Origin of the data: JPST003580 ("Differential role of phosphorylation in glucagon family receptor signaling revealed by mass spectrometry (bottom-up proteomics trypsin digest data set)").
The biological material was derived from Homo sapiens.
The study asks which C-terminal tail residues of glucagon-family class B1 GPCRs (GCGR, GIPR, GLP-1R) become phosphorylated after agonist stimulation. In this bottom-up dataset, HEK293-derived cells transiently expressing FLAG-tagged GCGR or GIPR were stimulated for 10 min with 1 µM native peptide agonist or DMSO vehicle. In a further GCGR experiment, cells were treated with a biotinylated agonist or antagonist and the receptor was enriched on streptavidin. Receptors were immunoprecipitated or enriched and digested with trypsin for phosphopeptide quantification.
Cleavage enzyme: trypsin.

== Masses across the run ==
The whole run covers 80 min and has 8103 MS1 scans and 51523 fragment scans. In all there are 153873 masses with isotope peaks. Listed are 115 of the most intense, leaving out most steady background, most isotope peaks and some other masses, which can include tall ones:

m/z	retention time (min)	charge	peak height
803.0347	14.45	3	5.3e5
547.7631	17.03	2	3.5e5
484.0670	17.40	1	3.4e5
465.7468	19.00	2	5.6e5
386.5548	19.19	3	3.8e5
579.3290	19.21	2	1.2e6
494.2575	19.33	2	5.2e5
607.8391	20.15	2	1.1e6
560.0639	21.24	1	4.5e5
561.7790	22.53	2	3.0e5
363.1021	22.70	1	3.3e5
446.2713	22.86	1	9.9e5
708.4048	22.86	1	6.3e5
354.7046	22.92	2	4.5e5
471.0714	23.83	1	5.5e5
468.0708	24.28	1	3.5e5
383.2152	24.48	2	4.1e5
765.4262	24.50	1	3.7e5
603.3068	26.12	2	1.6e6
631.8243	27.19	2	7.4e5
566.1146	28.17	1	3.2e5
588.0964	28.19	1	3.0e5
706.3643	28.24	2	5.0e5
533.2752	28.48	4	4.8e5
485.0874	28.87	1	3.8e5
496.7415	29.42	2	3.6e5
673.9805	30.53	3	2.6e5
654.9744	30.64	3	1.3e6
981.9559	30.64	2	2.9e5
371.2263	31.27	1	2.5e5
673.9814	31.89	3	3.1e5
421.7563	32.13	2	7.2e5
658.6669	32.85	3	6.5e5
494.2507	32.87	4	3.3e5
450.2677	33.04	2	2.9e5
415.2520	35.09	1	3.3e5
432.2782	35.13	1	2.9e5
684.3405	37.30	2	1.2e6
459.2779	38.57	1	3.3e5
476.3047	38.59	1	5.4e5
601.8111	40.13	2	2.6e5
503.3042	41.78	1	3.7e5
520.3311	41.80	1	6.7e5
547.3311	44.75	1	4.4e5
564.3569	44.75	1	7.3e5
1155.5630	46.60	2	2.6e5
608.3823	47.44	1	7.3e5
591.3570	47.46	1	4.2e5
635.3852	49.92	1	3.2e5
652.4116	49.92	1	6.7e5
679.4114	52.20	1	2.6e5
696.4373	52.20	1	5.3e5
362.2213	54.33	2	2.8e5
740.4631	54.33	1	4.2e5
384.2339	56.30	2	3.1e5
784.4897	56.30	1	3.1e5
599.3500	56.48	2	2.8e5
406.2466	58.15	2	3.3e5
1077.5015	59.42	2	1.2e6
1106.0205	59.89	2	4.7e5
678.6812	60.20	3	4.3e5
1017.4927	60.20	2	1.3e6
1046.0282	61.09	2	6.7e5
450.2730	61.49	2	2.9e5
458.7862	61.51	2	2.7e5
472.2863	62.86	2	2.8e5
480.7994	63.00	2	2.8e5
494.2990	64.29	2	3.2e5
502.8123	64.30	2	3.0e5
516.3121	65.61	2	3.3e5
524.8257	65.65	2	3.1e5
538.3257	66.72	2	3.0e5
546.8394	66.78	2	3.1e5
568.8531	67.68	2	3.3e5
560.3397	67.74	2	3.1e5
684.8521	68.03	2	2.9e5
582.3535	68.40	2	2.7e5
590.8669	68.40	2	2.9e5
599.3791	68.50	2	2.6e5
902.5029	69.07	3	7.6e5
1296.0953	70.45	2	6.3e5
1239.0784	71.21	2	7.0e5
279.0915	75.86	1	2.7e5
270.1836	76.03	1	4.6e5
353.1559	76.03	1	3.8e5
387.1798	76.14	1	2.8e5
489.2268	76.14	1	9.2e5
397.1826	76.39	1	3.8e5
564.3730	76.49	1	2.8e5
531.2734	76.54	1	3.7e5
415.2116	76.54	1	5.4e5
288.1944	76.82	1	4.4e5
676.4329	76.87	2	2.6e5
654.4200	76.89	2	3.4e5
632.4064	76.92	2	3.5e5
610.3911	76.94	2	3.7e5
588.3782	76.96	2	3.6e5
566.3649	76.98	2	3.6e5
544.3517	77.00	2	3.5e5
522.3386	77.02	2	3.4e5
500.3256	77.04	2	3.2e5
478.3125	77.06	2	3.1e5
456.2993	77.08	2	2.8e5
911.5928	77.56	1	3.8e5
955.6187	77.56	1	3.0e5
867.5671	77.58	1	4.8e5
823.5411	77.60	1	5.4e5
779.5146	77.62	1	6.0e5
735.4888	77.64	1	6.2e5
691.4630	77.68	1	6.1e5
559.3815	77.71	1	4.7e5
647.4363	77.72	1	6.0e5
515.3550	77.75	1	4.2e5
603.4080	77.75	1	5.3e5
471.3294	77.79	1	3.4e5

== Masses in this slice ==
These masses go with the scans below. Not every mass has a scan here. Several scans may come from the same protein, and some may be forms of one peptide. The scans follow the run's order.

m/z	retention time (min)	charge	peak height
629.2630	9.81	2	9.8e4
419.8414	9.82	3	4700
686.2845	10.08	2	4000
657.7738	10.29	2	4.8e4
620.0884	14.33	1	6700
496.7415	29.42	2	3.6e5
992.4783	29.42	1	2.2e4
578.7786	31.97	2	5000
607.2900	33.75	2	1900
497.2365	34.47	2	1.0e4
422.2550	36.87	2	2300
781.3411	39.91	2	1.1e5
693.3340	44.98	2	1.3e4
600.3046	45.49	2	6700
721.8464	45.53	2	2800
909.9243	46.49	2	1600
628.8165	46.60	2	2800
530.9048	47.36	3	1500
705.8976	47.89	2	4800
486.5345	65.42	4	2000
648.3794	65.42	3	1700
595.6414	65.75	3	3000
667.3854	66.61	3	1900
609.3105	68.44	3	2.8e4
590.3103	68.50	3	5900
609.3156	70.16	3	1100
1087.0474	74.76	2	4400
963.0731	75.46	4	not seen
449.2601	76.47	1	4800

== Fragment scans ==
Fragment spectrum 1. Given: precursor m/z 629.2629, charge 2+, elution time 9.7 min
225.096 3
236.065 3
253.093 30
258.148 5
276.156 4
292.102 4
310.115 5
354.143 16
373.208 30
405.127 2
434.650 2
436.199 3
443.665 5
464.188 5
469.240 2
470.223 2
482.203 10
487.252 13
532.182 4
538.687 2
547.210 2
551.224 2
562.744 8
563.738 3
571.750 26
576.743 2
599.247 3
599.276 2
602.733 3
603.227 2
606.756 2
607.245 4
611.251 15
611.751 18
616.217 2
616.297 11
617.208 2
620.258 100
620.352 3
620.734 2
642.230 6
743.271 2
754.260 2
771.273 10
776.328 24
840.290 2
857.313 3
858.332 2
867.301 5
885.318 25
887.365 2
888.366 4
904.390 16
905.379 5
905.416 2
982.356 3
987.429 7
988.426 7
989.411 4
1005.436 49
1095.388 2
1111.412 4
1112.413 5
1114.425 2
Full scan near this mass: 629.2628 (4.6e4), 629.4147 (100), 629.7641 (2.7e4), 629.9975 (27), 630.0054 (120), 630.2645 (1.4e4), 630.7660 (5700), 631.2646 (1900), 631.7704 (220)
Best candidate: DHTQC[Carbamidomethyl]ENPEK (very strong)
From: Gastric inhibitory polypeptide receptor (GIPR, P48546)
Assigned peaks: 620.258 (precursor-H2O^2+), 1005.436 (y8), 253.093 (b2), 373.208 (y3), 571.750 (y9^2+), 885.318 (b7), 776.328 (y6), 354.143 (b3), 904.390 (y7), 487.252 (y4), 616.297 (y5), 482.203 (b4), 771.273 (b6), 562.744 (y9-H2O^2+), 988.426 (y8-H2O isotope), 987.429 (y8-H2O), 642.230 (b5), 464.188 (b4-H2O), 867.301 (b7-H2O), 1112.413 (b9 isotope), 258.148 (y2-H2O), 276.156 (y2), 1111.412 (b9), 532.182 (internal QC[Carbamidomethyl]EN), 225.096 (a2), 982.356 (b8), 434.650 (b7-NH3^2+), 887.365 (y7-NH3), 547.210 (b9-H2O^2+), 470.223 (y4-NH3), 469.240 (y4-H2O), 599.276 (y5-NH3)

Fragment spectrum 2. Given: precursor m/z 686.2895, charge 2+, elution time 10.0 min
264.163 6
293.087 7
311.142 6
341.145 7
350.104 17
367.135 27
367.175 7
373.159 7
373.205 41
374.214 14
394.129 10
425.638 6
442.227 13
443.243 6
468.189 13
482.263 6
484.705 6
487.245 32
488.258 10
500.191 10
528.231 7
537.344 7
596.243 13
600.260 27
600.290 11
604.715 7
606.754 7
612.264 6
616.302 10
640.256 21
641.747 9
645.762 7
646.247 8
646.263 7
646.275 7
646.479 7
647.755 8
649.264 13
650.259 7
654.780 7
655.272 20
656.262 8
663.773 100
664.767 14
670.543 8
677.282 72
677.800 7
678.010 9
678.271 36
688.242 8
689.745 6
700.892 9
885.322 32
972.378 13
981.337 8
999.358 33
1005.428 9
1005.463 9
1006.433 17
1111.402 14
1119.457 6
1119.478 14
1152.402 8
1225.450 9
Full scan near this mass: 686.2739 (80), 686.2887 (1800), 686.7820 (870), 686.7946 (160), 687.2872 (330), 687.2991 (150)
Best candidate: unidentified

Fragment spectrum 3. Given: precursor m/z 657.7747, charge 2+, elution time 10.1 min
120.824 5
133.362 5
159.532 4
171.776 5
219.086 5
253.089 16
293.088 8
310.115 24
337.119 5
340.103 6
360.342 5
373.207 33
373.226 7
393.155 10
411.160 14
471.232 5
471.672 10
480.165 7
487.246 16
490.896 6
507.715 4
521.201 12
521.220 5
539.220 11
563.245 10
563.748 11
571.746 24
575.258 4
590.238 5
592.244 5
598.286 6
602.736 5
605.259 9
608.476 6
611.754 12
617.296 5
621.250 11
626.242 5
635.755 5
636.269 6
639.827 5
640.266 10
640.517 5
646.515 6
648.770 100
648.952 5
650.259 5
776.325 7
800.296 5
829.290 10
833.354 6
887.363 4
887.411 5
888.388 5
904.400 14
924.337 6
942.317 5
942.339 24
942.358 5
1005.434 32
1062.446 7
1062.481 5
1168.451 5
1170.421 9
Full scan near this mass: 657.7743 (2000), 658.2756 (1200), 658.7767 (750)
Compared with scan 1, the neutral mass is about 57.02 Da heavier. Recurring here: scan 1's y3, y4, y6, y8 and y9^2+. Shifted by that mass: that scan's b2 to 310.115, b3 to 411.160, b4 to 539.220, b7 to 942.339, b9 to 1168.451.
Best candidate: [Carbamidomethyl]-DHTQC[Carbamidomethyl]ENPEK (moderate); D[Carbamidomethyl]HTQC[Carbamidomethyl]ENPEK (very weak)
Localization is not certain.
From: Gastric inhibitory polypeptide receptor (GIPR, P48546)
Assigned peaks, taking the likeliest candidate: 648.770 (precursor-H2O^2+), 373.207 (y3), 1005.434 (y8), 571.746 (y9^2+), 310.115 (b2), 942.339 (b7), 487.246 (y4), 411.160 (b3), 521.201 (b4-H2O), 539.220 (b4), 563.748 (y9-NH3^2+ isotope), 471.672 (b7^2+), 393.155 (b3-H2O), 563.245 (y9-NH3^2+), 776.325 (y6), 598.286 (y5-H2O), 924.337 (b7-H2O), 1168.451 (b9), 887.363 (y7-NH3)

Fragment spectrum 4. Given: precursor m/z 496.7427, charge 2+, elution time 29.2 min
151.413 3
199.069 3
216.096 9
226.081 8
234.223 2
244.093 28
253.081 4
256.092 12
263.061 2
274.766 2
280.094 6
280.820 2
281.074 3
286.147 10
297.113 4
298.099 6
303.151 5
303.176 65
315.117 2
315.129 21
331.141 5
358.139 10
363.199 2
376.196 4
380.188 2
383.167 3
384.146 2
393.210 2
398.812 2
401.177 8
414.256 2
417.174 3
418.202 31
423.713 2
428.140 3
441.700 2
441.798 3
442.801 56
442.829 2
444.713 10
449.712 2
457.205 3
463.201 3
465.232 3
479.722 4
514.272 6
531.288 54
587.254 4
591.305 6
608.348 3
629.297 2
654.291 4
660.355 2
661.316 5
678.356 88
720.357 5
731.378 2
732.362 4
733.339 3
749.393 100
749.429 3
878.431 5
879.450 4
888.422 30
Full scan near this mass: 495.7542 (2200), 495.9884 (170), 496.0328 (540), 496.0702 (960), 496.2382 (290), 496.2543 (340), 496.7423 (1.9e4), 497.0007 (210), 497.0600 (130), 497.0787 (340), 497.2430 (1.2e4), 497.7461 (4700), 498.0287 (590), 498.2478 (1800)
Best candidate: NEAFLDQR (very strong)
From: Gastric inhibitory polypeptide receptor (GIPR, P48546)
Assigned peaks: 749.393 (y6), 678.356 (y5), 303.176 (y2), 531.288 (y4), 418.202 (y3), 244.093 (b2), 315.129 (b3), 286.147 (y2-NH3), 216.096 (a2), 226.081 (b2-H2O), 401.177 (y3-NH3), 298.099 (b3-NH3), 878.431 (y7), 732.362 (y6-NH3), 731.378 (y6-H2O)

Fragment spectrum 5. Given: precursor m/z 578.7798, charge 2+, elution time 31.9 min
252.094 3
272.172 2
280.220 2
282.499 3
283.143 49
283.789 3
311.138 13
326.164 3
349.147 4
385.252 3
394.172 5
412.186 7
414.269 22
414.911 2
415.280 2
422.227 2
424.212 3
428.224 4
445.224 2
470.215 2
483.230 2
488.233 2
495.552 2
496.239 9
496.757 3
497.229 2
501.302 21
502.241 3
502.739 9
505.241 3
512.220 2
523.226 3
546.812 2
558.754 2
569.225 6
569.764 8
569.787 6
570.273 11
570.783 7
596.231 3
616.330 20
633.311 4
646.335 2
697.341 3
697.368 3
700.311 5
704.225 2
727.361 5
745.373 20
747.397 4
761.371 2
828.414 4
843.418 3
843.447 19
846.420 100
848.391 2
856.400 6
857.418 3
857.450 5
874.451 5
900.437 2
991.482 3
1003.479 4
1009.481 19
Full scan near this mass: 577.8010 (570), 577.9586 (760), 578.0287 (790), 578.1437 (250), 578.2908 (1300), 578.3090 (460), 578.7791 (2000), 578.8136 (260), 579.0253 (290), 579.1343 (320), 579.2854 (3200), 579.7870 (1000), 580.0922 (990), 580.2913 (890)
Best candidate: FYTEDSPGLK (very strong)
From: Protein transport protein Sec61 subunit beta (SEC61B, P60468)
Assigned peaks: 846.420 (y8), 283.143 (a2), 414.269 (y4), 501.302 (y5), 616.330 (y6), 745.373 (y7), 1009.481 (y9), 311.138 (b2), 496.239 (y9-H2O^2+), 412.186 (b3), 727.361 (y7-H2O), 394.172 (b3-H2O), 828.414 (y8-H2O), 505.241 (y9^2+)

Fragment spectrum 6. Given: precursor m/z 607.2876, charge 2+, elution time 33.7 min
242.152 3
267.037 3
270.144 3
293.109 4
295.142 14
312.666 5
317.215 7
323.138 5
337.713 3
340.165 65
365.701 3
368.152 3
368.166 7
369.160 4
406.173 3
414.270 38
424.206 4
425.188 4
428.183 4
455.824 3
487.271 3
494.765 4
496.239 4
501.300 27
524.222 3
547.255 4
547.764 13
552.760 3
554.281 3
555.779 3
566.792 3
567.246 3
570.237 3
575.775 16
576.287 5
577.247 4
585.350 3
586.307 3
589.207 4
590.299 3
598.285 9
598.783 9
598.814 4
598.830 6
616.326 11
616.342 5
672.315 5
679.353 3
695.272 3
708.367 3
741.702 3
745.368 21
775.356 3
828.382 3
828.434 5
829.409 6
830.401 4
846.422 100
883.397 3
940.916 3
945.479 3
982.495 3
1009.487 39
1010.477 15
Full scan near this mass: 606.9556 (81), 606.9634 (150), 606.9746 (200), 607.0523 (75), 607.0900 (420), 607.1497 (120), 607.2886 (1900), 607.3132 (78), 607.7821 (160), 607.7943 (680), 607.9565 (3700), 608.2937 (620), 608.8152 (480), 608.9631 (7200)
Against scan 5, this peptide measures about 57.02 Da heavier. Recurring here: scan 5's y4, y5, y6, y7, y8 and y9.
Best candidate: [Carbamidomethyl]-FYTEDSPGLK (strong)
From: Protein transport protein Sec61 subunit beta (SEC61B, P60468)
Assigned peaks: 846.422 (y8), 340.165 (a2), 1009.487 (y9), 414.270 (y4), 501.300 (y5), 745.368 (y7), 616.326 (y6), 598.783 (precursor-NH3^2+), 598.285 (precursor-H2O^2+), 317.215 (y3), 368.166 (b2), 829.409 (y8-NH3), 496.239 (y9-H2O^2+), 695.272 (b5-H2O), 242.152 (y5-H2O^2+)

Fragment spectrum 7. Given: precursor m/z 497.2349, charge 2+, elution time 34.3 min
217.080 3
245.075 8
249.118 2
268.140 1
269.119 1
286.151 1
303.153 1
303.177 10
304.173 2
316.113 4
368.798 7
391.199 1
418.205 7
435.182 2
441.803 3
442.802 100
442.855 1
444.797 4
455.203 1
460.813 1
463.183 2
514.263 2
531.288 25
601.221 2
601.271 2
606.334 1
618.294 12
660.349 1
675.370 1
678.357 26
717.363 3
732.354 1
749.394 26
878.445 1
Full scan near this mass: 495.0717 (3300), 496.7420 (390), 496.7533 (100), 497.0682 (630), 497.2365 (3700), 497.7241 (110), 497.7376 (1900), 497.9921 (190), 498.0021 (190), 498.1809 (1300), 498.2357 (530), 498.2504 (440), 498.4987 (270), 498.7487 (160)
Relative to scan 4, the neutral mass is about 0.98 Da heavier. The peaks in common include scan 4's y2, y3, y4, y5, y6 and y7. Moved by the same mass: that scan's b2 to 245.075, b3 to 316.113.
Best candidate: N[Deamidated]EAFLDQR (very strong)
From: Gastric inhibitory polypeptide receptor (GIPR, P48546)
Assigned peaks: 749.394 (y6), 678.357 (y5), 531.288 (y4), 303.177 (y2), 245.075 (b2), 418.205 (y3), 316.113 (b3), 217.080 (a2), 463.183 (b4), 514.263 (y4-NH3), 878.445 (y7), 660.349 (y5-H2O), 286.151 (y2-NH3)

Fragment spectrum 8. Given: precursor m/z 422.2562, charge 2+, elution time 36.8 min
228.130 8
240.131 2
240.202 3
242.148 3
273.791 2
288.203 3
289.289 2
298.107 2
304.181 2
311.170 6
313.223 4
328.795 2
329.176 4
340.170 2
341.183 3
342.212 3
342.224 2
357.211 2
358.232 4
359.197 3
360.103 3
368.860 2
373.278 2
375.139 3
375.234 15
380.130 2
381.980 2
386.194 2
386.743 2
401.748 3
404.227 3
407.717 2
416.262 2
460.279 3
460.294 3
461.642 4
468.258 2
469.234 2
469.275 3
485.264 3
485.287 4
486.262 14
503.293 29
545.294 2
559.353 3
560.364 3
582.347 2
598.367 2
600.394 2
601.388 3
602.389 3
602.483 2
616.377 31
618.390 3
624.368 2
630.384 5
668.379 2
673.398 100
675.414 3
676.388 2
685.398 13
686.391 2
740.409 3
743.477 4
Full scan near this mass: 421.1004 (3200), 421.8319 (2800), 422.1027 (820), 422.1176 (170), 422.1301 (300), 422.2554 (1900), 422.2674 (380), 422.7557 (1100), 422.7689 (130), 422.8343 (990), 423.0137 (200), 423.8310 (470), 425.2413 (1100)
Best candidate: [Carbamidomethyl]-LGLQSLR (strong)
From: ADP-ribosylation factor 4 (ARF4, P18085)
Assigned peaks: 673.398 (y6), 616.377 (y5), 503.293 (y4), 375.234 (y3), 486.262 (y4-NH3), 313.223 (a3), 485.287 (y4-H2O), 242.148 (internal LQ), 288.203 (y2), 469.275 (b4), 598.367 (y5-H2O)

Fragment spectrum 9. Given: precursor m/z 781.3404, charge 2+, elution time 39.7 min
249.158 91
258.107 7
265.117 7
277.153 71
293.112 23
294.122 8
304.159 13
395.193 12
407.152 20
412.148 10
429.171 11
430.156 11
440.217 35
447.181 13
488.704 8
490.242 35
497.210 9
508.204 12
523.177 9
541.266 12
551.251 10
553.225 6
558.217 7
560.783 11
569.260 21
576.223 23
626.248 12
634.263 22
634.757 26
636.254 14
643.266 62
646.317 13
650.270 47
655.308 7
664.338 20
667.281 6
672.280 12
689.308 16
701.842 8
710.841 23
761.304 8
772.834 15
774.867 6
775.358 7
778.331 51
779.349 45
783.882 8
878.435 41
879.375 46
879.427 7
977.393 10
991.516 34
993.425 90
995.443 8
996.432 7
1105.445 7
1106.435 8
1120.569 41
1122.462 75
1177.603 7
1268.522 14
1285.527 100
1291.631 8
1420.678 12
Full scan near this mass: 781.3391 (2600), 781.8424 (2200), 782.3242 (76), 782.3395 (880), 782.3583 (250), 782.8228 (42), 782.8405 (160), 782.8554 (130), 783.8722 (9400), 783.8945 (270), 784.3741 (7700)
Best candidate: YLYENTQC[Carbamidomethyl]WER (very strong)
From: Gastric inhibitory polypeptide receptor (GIPR, P48546)
Assigned peaks: 1285.527 (y9), 249.158 (a2), 993.425 (y7), 1122.462 (y8), 277.153 (b2), 643.266 (y9^2+), 778.331 (y5), 650.270 (y4), 879.375 (y6), 490.242 (y3), 440.217 (b3), 634.757 (y9-NH3^2+), 576.223 (internal TQC[Carbamidomethyl]W), 293.112 (internal YE), 634.263 (y9-H2O^2+), 569.260 (b4), 407.152 (internal YEN), 772.834 (precursor-NH3^2+), 304.159 (y2), 541.266 (a4), 508.204 (internal YENT), 551.251 (b4-H2O), 497.210 (y7^2+), 761.304 (y5-NH3), 488.704 (y7-NH3^2+), 265.117 (internal YE-CO), 1105.445 (y8-NH3), 553.225 (y8-NH3^2+)

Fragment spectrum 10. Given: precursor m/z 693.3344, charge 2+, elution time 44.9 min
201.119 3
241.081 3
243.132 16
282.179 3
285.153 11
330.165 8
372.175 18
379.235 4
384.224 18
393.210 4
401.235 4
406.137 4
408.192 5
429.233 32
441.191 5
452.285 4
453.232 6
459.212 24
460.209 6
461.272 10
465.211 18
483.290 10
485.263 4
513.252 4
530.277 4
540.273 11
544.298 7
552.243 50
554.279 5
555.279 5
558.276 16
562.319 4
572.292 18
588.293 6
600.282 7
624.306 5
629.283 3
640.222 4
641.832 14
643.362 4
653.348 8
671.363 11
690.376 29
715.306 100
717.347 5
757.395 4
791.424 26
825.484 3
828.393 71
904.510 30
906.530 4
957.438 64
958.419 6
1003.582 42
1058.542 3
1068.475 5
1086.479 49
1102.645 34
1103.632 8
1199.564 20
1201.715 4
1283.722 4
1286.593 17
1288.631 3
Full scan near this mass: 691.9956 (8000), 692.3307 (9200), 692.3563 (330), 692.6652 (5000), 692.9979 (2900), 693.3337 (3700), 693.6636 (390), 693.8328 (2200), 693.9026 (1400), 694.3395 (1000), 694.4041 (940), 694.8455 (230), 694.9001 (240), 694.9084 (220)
Best candidate: VSLEEIYSGC[Carbamidomethyl]TK (very strong)
From: DnaJ homolog subfamily B member 1 (DNAJB1, P25685) (or a close relative)
Assigned peaks: 715.306 (y6), 828.393 (y7), 957.438 (y8), 552.243 (y5), 1086.479 (y9), 429.233 (b4), 459.212 (internal SLEE), 1199.564 (y10), 465.211 (y4), 372.175 (internal LEE), 1286.593 (y11), 558.276 (b5), 243.132 (internal LE), 540.273 (b5-H2O), 671.363 (b6), 330.165 (internal SLE), 653.348 (b6-H2O), 600.282 (y10^2+), 1068.475 (y9-H2O), 408.192 (y3), 643.362 (a6), 406.137 (internal SGC[Carbamidomethyl]T), 485.263 (internal LEEI), 282.179 (b3-H2O)

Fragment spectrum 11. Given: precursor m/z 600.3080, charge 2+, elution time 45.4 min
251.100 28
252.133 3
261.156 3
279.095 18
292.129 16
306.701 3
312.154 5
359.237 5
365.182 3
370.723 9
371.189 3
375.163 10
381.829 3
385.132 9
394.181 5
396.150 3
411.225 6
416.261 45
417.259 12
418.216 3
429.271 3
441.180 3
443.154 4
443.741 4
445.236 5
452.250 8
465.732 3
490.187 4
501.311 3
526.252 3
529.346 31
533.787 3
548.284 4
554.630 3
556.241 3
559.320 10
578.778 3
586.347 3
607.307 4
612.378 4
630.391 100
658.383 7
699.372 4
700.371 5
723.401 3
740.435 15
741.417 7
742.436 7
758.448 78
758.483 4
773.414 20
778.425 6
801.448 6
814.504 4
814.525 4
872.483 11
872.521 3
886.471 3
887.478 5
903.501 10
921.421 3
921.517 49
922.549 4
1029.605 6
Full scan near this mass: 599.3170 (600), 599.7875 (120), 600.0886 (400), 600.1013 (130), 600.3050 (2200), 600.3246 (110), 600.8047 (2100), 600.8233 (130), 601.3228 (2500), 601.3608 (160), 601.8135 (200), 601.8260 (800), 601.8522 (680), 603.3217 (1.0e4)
Best candidate: DYYQTLGLAR (very strong)
From: DnaJ homolog subfamily B member 1 (DNAJB1, P25685)
Assigned peaks: 630.391 (y6), 758.448 (y7), 921.517 (y8), 416.261 (y4), 529.346 (y5), 251.100 (a2), 279.095 (b2), 292.129 (internal YQ), 740.435 (y7-H2O), 903.501 (y8-H2O), 370.723 (y7-H2O^2+), 452.250 (y8-H2O^2+), 741.417 (y7-NH3), 359.237 (y3), 612.378 (y6-H2O), 556.241 (internal YYQT), 533.787 (y9-H2O^2+), 306.701 (y6-H2O^2+)

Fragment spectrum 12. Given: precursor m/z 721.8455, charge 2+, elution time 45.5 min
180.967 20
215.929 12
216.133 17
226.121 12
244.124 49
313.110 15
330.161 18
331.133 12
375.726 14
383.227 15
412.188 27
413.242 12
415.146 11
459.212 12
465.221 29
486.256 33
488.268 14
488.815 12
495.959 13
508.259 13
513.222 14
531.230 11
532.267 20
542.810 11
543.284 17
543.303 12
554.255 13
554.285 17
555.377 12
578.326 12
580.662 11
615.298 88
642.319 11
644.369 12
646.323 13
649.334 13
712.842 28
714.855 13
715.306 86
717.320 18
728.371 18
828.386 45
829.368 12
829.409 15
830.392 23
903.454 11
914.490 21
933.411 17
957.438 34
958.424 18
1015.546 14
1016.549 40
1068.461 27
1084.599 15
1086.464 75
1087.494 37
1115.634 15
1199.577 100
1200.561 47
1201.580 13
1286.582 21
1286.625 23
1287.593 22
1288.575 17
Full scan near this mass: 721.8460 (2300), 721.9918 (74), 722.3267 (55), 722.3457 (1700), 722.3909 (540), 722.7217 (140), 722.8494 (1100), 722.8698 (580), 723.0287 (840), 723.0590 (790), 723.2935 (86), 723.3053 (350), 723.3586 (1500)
Relative to scan 10, the neutral mass is about 57.02 Da heavier. Recurring here: scan 10's y4, y6, y7, y8, y9, y10 and y11. Moved by the same mass: scan 10's b4 to 486.256, b5 to 615.298, b6 to 728.371.
Best candidate: [Carbamidomethyl]-VSLEEIYSGC[Carbamidomethyl]TK (strong)
From: DnaJ homolog subfamily B member 1 (DNAJB1, P25685) (or a close relative)
Assigned peaks: 1199.577 (y10), 615.298 (b5), 715.306 (y6), 1086.464 (y9), 828.386 (y7), 957.438 (y8), 486.256 (b4), 465.221 (y4), 712.842 (precursor-H2O^2+), 1068.461 (y9-H2O), 1287.593 (y11 isotope), 1286.582 (y11), 728.371 (b6), 216.133 (a2), 226.121 (b2-H2O)

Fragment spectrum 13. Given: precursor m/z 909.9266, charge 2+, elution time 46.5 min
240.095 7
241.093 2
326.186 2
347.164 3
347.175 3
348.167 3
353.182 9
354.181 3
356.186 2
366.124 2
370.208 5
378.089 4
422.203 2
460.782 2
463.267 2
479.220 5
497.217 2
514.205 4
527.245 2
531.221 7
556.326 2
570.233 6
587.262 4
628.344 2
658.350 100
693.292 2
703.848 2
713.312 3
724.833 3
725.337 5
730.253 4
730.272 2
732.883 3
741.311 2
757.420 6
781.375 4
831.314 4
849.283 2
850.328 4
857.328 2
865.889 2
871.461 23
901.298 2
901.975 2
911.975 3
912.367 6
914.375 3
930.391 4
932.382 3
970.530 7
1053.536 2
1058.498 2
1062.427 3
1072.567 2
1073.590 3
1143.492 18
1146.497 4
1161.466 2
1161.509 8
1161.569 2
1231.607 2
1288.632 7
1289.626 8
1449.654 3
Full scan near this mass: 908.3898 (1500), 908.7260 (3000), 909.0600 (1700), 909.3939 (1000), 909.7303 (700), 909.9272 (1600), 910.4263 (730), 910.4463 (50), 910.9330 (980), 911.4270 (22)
Best candidate: [Carbamidomethyl]-EALC[Carbamidomethyl]GC[Carbamidomethyl]TVNVPTLDGR (weak); E[Carbamidomethyl]ALC[Carbamidomethyl]GC[Carbamidomethyl]TVNVPTLDGR (very weak)
Localization is not certain.
From: DnaJ homolog subfamily B member 1 (DNAJB1, P25685), if the peptide is right
Assigned peaks, taking the likeliest candidate: 658.350 (y6), 871.461 (y8), 1143.492 (b10-H2O), 353.182 (b3-H2O), 1289.626 (y12 isotope), 1161.509 (b10), 1288.632 (y12), 970.530 (y9), 240.095 (b2-H2O), 531.221 (b4), 570.233 (b5-H2O), 757.420 (y7), 781.375 (y14^2+), 378.089 (internal C[Carbamidomethyl]GC[Carbamidomethyl]), 831.314 (b7-H2O), 1062.427 (b9), 347.164 (y3), 724.833 (y13^2+), 1231.607 (y11)

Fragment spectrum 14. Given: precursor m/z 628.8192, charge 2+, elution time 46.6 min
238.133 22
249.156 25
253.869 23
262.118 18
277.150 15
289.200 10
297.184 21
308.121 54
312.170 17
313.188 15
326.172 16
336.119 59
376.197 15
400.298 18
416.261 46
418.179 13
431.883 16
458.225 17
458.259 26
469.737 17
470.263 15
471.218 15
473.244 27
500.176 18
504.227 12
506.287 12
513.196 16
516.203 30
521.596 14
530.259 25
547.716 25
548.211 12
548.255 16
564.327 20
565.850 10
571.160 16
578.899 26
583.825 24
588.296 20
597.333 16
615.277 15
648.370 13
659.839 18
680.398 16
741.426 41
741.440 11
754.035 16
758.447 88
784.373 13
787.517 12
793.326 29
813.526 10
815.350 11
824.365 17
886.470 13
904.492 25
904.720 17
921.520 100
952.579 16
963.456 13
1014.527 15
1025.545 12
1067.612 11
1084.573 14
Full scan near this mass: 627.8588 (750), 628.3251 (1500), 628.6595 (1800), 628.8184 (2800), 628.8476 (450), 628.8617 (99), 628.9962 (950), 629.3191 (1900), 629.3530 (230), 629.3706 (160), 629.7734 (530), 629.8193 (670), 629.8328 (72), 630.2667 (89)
Best candidate: [Carbamidomethyl]-DYYQTLGLAR (weak)
From: DnaJ homolog subfamily B member 1 (DNAJB1, P25685), if the peptide is right
Assigned peaks: 921.520 (y8), 758.447 (y7), 336.119 (b2), 308.121 (a2), 416.261 (y4), 741.426 (y7-NH3), 904.492 (y8-NH3), 1084.573 (y9)

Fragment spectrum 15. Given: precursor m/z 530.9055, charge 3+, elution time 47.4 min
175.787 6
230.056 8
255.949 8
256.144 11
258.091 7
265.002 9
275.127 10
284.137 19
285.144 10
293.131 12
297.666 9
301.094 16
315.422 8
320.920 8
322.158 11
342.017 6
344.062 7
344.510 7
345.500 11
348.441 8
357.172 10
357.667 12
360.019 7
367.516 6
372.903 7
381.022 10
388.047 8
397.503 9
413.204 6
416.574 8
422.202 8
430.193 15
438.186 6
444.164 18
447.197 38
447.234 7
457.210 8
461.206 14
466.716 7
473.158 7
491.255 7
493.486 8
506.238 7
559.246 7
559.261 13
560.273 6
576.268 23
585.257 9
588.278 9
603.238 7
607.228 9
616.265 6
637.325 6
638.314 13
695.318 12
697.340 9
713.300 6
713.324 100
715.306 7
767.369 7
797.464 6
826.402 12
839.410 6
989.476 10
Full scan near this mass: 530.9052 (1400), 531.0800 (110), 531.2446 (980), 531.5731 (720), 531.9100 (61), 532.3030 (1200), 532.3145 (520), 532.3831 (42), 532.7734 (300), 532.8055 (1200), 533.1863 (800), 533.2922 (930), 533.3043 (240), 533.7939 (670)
Best candidate: ASC[Carbamidomethyl]PWYLPWHHH (very strong)
From: Gastric inhibitory polypeptide receptor (GIPR, P48546)
Assigned peaks: 713.324 (y5), 447.197 (internal PWY), 301.094 (b3-H2O), 430.193 (y3), 461.206 (internal WHH), 293.131 (y2), 826.402 (y6), 357.172 (y5^2+), 989.476 (y7), 588.278 (y8^2+), 607.228 (internal C[Carbamidomethyl]PWY), 616.265 (y4)

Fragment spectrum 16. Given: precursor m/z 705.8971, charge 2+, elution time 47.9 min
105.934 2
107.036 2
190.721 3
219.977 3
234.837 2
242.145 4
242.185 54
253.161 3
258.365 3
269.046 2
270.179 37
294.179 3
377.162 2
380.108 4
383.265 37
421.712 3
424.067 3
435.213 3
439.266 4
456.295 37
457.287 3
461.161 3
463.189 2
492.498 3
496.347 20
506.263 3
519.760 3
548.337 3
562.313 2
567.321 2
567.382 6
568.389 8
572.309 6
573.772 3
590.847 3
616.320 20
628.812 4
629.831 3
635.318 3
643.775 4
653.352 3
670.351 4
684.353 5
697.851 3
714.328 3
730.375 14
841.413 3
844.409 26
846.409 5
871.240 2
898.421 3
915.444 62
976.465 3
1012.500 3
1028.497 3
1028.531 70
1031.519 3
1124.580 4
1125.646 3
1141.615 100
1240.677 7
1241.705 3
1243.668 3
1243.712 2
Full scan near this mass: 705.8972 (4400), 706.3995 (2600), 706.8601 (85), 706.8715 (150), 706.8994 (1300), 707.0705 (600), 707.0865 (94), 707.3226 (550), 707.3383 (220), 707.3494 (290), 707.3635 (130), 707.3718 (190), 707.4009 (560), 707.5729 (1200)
Best candidate: [Carbamidomethyl]-LVILANNC[Carbamidomethyl]PALR (strong)
From: Large ribosomal subunit protein eL30 (RPL30, P62888)
Assigned peaks: 1141.615 (y10), 1028.531 (y9), 915.444 (y8), 242.185 (a2), 270.179 (b2), 383.265 (b3), 456.295 (y4), 844.409 (y7), 496.347 (b4), 616.320 (y5), 730.375 (y6), 1240.677 (y11), 567.382 (b5), 439.266 (y4-NH3), 1124.580 (y10-NH3), 898.421 (y8-NH3), 506.263 (y9-NH3^2+)

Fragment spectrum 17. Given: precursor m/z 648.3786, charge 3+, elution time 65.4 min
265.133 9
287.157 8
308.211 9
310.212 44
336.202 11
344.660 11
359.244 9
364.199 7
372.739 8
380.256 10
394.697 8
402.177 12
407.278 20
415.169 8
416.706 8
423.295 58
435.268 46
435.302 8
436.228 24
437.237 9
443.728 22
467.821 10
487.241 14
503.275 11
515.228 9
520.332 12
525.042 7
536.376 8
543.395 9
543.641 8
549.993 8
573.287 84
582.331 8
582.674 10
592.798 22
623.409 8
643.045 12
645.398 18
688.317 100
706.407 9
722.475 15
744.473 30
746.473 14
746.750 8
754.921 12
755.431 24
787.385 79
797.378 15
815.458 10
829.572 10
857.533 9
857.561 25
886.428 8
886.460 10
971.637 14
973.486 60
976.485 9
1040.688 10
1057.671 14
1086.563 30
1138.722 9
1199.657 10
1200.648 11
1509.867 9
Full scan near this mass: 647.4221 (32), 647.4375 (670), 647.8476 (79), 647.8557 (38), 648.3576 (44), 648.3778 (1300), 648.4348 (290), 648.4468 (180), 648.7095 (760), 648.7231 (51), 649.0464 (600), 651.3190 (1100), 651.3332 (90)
Best candidate: VVVHPLVLLSVVDHFNR (very strong)
From: 26S proteasome non-ATPase regulatory subunit 7 (PSMD7, P51665)
Assigned peaks: 688.317 (y5), 573.287 (y4), 787.385 (y6), 973.486 (y8), 423.295 (internal PLVL), 435.268 (b4), 310.212 (internal PLV), 744.473 (b7), 1086.563 (y9), 857.561 (b8), 436.228 (y3), 443.728 (y7^2+), 407.278 (a4), 645.398 (b6), 487.241 (y8^2+), 1057.671 (b10), 520.332 (b10-H2O^2+), 754.921 (y13^2+), 336.202 (internal VVH), 344.660 (y5^2+), 886.460 (y7), 1199.657 (y10), 1138.722 (b11-H2O), 706.407 (y12^2+), 372.739 (b7^2+), 623.409 (internal PLVLLS), 536.376 (internal PLVLL), 582.331 (y15^3+)

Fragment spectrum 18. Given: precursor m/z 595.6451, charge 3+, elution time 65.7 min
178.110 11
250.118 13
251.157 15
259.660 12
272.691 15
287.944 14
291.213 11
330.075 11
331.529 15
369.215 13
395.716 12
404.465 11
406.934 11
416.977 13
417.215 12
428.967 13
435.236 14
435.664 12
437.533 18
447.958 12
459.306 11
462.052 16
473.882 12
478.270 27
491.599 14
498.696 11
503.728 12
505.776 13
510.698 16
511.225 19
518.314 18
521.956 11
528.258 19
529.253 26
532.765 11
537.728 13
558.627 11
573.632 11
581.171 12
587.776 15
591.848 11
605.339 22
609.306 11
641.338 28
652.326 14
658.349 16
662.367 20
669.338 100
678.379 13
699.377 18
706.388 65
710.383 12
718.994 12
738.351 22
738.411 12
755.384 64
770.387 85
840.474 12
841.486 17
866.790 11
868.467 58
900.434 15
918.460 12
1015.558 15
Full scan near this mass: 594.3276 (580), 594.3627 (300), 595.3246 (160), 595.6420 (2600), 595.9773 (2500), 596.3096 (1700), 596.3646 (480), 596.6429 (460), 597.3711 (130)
Best candidate: NYIHINLFTSFM[Oxidation]LR (very strong)
From: Gastric inhibitory polypeptide receptor (GIPR, P48546)
Assigned peaks: 669.338 (y5), 770.387 (y6), 706.388 (y6-CH4SO), 755.384 (b6), 868.467 (b7), 641.338 (b5), 605.339 (y5-CH4SO), 738.351 (b6-NH3), 511.225 (b4-NH3), 528.258 (b4), 900.434 (y7-NH3), 435.236 (y3), 250.118 (a2), 840.474 (a7)

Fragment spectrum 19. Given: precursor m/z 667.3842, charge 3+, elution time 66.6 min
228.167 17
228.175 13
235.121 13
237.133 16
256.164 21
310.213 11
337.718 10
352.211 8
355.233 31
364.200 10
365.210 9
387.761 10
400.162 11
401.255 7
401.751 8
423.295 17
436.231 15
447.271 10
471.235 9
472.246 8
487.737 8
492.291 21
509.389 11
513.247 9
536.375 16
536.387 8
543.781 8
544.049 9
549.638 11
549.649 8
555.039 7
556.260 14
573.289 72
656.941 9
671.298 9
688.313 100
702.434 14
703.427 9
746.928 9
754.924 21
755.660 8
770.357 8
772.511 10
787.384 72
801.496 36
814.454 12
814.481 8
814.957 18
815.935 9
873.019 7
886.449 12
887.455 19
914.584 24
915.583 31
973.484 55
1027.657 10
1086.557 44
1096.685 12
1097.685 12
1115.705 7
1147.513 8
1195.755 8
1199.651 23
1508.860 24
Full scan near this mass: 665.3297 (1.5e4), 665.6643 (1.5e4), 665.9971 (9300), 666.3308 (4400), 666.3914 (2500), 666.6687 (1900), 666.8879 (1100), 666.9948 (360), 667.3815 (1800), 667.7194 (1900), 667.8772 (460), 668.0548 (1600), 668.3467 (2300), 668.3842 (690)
Compared with scan 17, this peptide measures about 57.02 Da heavier. Shared peaks include scan 17's y4, y5, y6, y7, y8, y9, y10 and y13^2+. Moved by the same mass, divided by the ion's charge: scan 17's b4 to 492.291, b7 to 801.496, b7^2+ to 401.255, b8 to 914.584.
Best candidate: [Carbamidomethyl]-VVVHPLVLLSVVDHFNR (moderate)
From: 26S proteasome non-ATPase regulatory subunit 7 (PSMD7, P51665), if the peptide is right
Assigned peaks: 688.313 (y5), 573.289 (y4), 787.384 (y6), 973.484 (y8), 1086.557 (y9), 801.496 (b7), 355.233 (b3), 1508.860 (y13), 914.584 (b8), 1199.651 (y10), 256.164 (b2), 754.924 (y13^2+), 492.291 (b4), 814.957 (y14-NH3^2+), 228.167 (a2), 423.295 (internal PLVL), 237.133 (internal VH), 436.231 (y3), 556.260 (y4-NH3), 702.434 (b6), 886.449 (y7), 814.454 (y14-H2O^2+), 1096.685 (b10-H2O), 1097.685 (b10-H2O isotope), 400.162 (internal DHF), 310.213 (internal PLV), 447.271 (internal VHPL), 1027.657 (b9), 671.298 (y5-NH3), 770.357 (y6-NH3), 543.781 (y9^2+), 1195.755 (b11-H2O), 401.255 (b7^2+)

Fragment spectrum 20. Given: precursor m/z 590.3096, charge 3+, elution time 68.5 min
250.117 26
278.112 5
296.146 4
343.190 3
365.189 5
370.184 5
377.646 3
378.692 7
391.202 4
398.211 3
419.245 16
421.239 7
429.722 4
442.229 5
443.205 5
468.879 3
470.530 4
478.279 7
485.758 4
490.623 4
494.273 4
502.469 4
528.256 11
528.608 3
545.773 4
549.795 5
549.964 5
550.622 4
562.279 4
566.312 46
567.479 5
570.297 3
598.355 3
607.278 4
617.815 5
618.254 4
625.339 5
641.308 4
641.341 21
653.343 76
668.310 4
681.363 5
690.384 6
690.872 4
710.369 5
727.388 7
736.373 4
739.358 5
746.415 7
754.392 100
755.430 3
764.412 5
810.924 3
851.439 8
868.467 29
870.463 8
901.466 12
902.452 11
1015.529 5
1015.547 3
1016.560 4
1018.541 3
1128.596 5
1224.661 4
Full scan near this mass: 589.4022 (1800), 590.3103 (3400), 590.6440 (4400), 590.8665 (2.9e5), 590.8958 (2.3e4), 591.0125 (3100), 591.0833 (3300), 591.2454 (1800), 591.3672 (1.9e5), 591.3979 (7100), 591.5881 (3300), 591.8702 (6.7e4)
Compared with scan 18, this peptide measures about 16.01 Da lighter. Recurring here: scan 18's b4, b5 and b7. Moved by the same mass: that scan's y5 to 653.343, y6 to 754.392.
Best candidate: NYIHINLFTSFMLR (very strong)
From: Gastric inhibitory polypeptide receptor (GIPR, P48546)
Assigned peaks: 754.392 (y6), 653.343 (y5), 566.312 (y4), 868.467 (b7), 250.117 (a2), 641.341 (b5), 419.245 (y3), 901.466 (y7), 528.256 (b4), 851.439 (b7-NH3), 478.279 (internal IHIN), 746.415 (y12^2+), 549.795 (b9-H2O^2+), 442.229 (y7-H2O^2+), 278.112 (b2), 1015.529 (b8), 1128.596 (y9), 681.363 (y11-NH3^2+), 736.373 (y6-H2O), 391.202 (b3), 1224.661 (y10-NH3)

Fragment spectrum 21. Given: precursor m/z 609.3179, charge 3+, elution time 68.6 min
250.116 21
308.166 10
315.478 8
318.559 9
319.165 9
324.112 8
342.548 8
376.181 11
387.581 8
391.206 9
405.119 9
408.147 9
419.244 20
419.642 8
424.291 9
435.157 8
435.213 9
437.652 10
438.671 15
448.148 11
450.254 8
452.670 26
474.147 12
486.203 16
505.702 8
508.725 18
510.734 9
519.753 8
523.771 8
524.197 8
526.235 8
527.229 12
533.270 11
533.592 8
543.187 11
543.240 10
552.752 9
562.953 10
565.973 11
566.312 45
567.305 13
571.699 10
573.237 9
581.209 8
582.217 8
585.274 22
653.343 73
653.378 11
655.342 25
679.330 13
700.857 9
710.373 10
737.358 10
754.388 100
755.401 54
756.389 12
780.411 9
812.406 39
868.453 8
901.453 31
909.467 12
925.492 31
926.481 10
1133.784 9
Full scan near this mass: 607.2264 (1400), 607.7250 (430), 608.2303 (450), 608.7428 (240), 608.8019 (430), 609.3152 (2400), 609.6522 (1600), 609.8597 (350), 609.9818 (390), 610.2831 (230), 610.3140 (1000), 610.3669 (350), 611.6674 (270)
Against scan 20, this peptide measures about 57.02 Da heavier. Shared peaks include that scan's y3, y4, y5, y6 and y7. Shifted by that mass: scan 20's b4 to 585.274, b7 to 925.492.
Best candidate: [Carbamidomethyl]-NYIHINLFTSFMLR (weak); NYIH[Carbamidomethyl]INLFTSFMLR (very weak)
Localization is not certain.
From: Gastric inhibitory polypeptide receptor (GIPR, P48546), if the peptide is right
Assigned peaks, taking the likeliest candidate: 754.388 (y6), 653.343 (y5), 566.312 (y4), 812.406 (b6), 901.453 (y7), 925.492 (b7), 585.274 (b4), 419.244 (y3), 737.358 (y6-NH3)

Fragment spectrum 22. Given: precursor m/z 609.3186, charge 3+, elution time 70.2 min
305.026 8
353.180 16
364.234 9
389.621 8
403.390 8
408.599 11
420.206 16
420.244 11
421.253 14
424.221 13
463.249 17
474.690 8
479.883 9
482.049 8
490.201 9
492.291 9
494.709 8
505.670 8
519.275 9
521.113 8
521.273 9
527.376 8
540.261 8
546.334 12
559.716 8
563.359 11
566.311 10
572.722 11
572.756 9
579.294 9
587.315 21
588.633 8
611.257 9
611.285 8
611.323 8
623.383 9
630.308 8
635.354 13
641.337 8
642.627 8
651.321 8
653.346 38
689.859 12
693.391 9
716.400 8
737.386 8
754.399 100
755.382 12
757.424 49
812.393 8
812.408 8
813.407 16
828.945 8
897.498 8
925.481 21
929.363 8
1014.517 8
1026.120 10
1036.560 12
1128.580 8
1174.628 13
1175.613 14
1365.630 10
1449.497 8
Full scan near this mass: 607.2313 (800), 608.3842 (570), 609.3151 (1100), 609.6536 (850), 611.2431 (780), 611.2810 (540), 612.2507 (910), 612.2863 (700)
Best candidate: [Carbamidomethyl]-NYIHINLFTSFMLR (weak); NYIH[Carbamidomethyl]INLFTSFMLR (very weak)
Localization is not certain.
From: Gastric inhibitory polypeptide receptor (GIPR, P48546), if the peptide is right
Assigned peaks, taking the likeliest candidate: 754.399 (y6), 653.346 (y5), 925.481 (b7), 587.315 (b9^2+), 463.249 (b7^2+), 689.859 (y11^2+), 566.311 (y4), 364.234 (internal IHI), 1128.580 (y9), 812.408 (b6), 897.498 (a7)

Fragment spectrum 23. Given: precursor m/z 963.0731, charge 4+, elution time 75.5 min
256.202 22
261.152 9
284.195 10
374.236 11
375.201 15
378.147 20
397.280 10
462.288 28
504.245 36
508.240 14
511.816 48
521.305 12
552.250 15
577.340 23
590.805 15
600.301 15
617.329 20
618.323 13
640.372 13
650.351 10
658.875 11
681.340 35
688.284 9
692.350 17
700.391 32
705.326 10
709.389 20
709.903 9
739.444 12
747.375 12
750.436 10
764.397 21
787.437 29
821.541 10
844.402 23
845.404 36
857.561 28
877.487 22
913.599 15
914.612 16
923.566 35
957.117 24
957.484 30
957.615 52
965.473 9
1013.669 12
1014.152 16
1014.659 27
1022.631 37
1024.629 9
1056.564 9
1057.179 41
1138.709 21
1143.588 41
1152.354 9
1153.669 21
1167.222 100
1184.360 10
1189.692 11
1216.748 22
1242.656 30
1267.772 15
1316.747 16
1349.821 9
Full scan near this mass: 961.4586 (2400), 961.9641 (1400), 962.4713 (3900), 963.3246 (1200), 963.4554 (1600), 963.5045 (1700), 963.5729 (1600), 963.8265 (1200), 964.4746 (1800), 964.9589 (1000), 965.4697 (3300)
Best candidate: unidentified

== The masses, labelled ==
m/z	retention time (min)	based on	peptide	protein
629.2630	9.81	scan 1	DHTQC[Carbamidomethyl]ENPEK	GIPR
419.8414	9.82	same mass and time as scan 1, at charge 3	DHTQC[Carbamidomethyl]ENPEK	GIPR
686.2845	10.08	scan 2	unlabelled	-
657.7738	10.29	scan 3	[Carbamidomethyl]-DHTQC[Carbamidomethyl]ENPEK (site uncertain)	GIPR
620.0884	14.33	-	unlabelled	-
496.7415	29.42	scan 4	NEAFLDQR	GIPR
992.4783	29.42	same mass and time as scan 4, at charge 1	NEAFLDQR	GIPR
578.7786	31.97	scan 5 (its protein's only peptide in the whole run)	FYTEDSPGLK	SEC61B (rests on one peptide)
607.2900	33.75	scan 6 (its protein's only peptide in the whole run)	[Carbamidomethyl]-FYTEDSPGLK	SEC61B (rests on one peptide)
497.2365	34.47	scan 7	N[Deamidated]EAFLDQR	GIPR
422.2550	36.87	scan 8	[Carbamidomethyl]-LGLQSLR	ARF4
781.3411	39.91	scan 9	YLYENTQC[Carbamidomethyl]WER	GIPR
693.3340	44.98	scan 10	VSLEEIYSGC[Carbamidomethyl]TK	DNAJB1 (or a close relative)
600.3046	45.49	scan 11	DYYQTLGLAR	DNAJB1
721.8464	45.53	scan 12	[Carbamidomethyl]-VSLEEIYSGC[Carbamidomethyl]TK	DNAJB1 (or a close relative)
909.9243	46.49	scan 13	[Carbamidomethyl]-EALC[Carbamidomethyl]GC[Carbamidomethyl]TVNVPTLDGR (only a guess)	DNAJB1, if the peptide is right
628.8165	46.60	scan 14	[Carbamidomethyl]-DYYQTLGLAR (only a guess)	DNAJB1, if the peptide is right
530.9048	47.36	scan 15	ASC[Carbamidomethyl]PWYLPWHHH	GIPR
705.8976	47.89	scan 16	[Carbamidomethyl]-LVILANNC[Carbamidomethyl]PALR	RPL30
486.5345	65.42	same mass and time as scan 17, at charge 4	VVVHPLVLLSVVDHFNR	PSMD7
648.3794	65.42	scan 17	VVVHPLVLLSVVDHFNR	PSMD7
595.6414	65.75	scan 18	NYIHINLFTSFM[Oxidation]LR	GIPR
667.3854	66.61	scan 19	[Carbamidomethyl]-VVVHPLVLLSVVDHFNR (uncertain)	PSMD7, if the peptide is right
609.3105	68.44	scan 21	[Carbamidomethyl]-NYIHINLFTSFMLR (uncertain)	GIPR, if the peptide is right
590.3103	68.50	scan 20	NYIHINLFTSFMLR	GIPR
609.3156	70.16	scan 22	[Carbamidomethyl]-NYIHINLFTSFMLR (only a guess)	GIPR, if the peptide is right
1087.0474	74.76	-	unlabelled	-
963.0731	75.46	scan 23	unlabelled	-
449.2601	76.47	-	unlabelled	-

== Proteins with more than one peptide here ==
- Scans 1, 3, 4, 7, 9, 15, 18 and 20: 5 peptides of Gastric inhibitory polypeptide receptor (GIPR, P48546). These scans cover residues 82-93, 114-131, 170-183 and 279-289 of its 466 residues. Scans 21 and 22 may belong here too.
- Scans 10, 11 and 12: 2 peptides of DnaJ homolog subfamily B member 1 (DNAJB1, P25685). These scans cover residues 4-13 and 170-181 of its 340 residues. 1 of the peptides could also come from a close relative. Scans 13 and 14 may belong here too.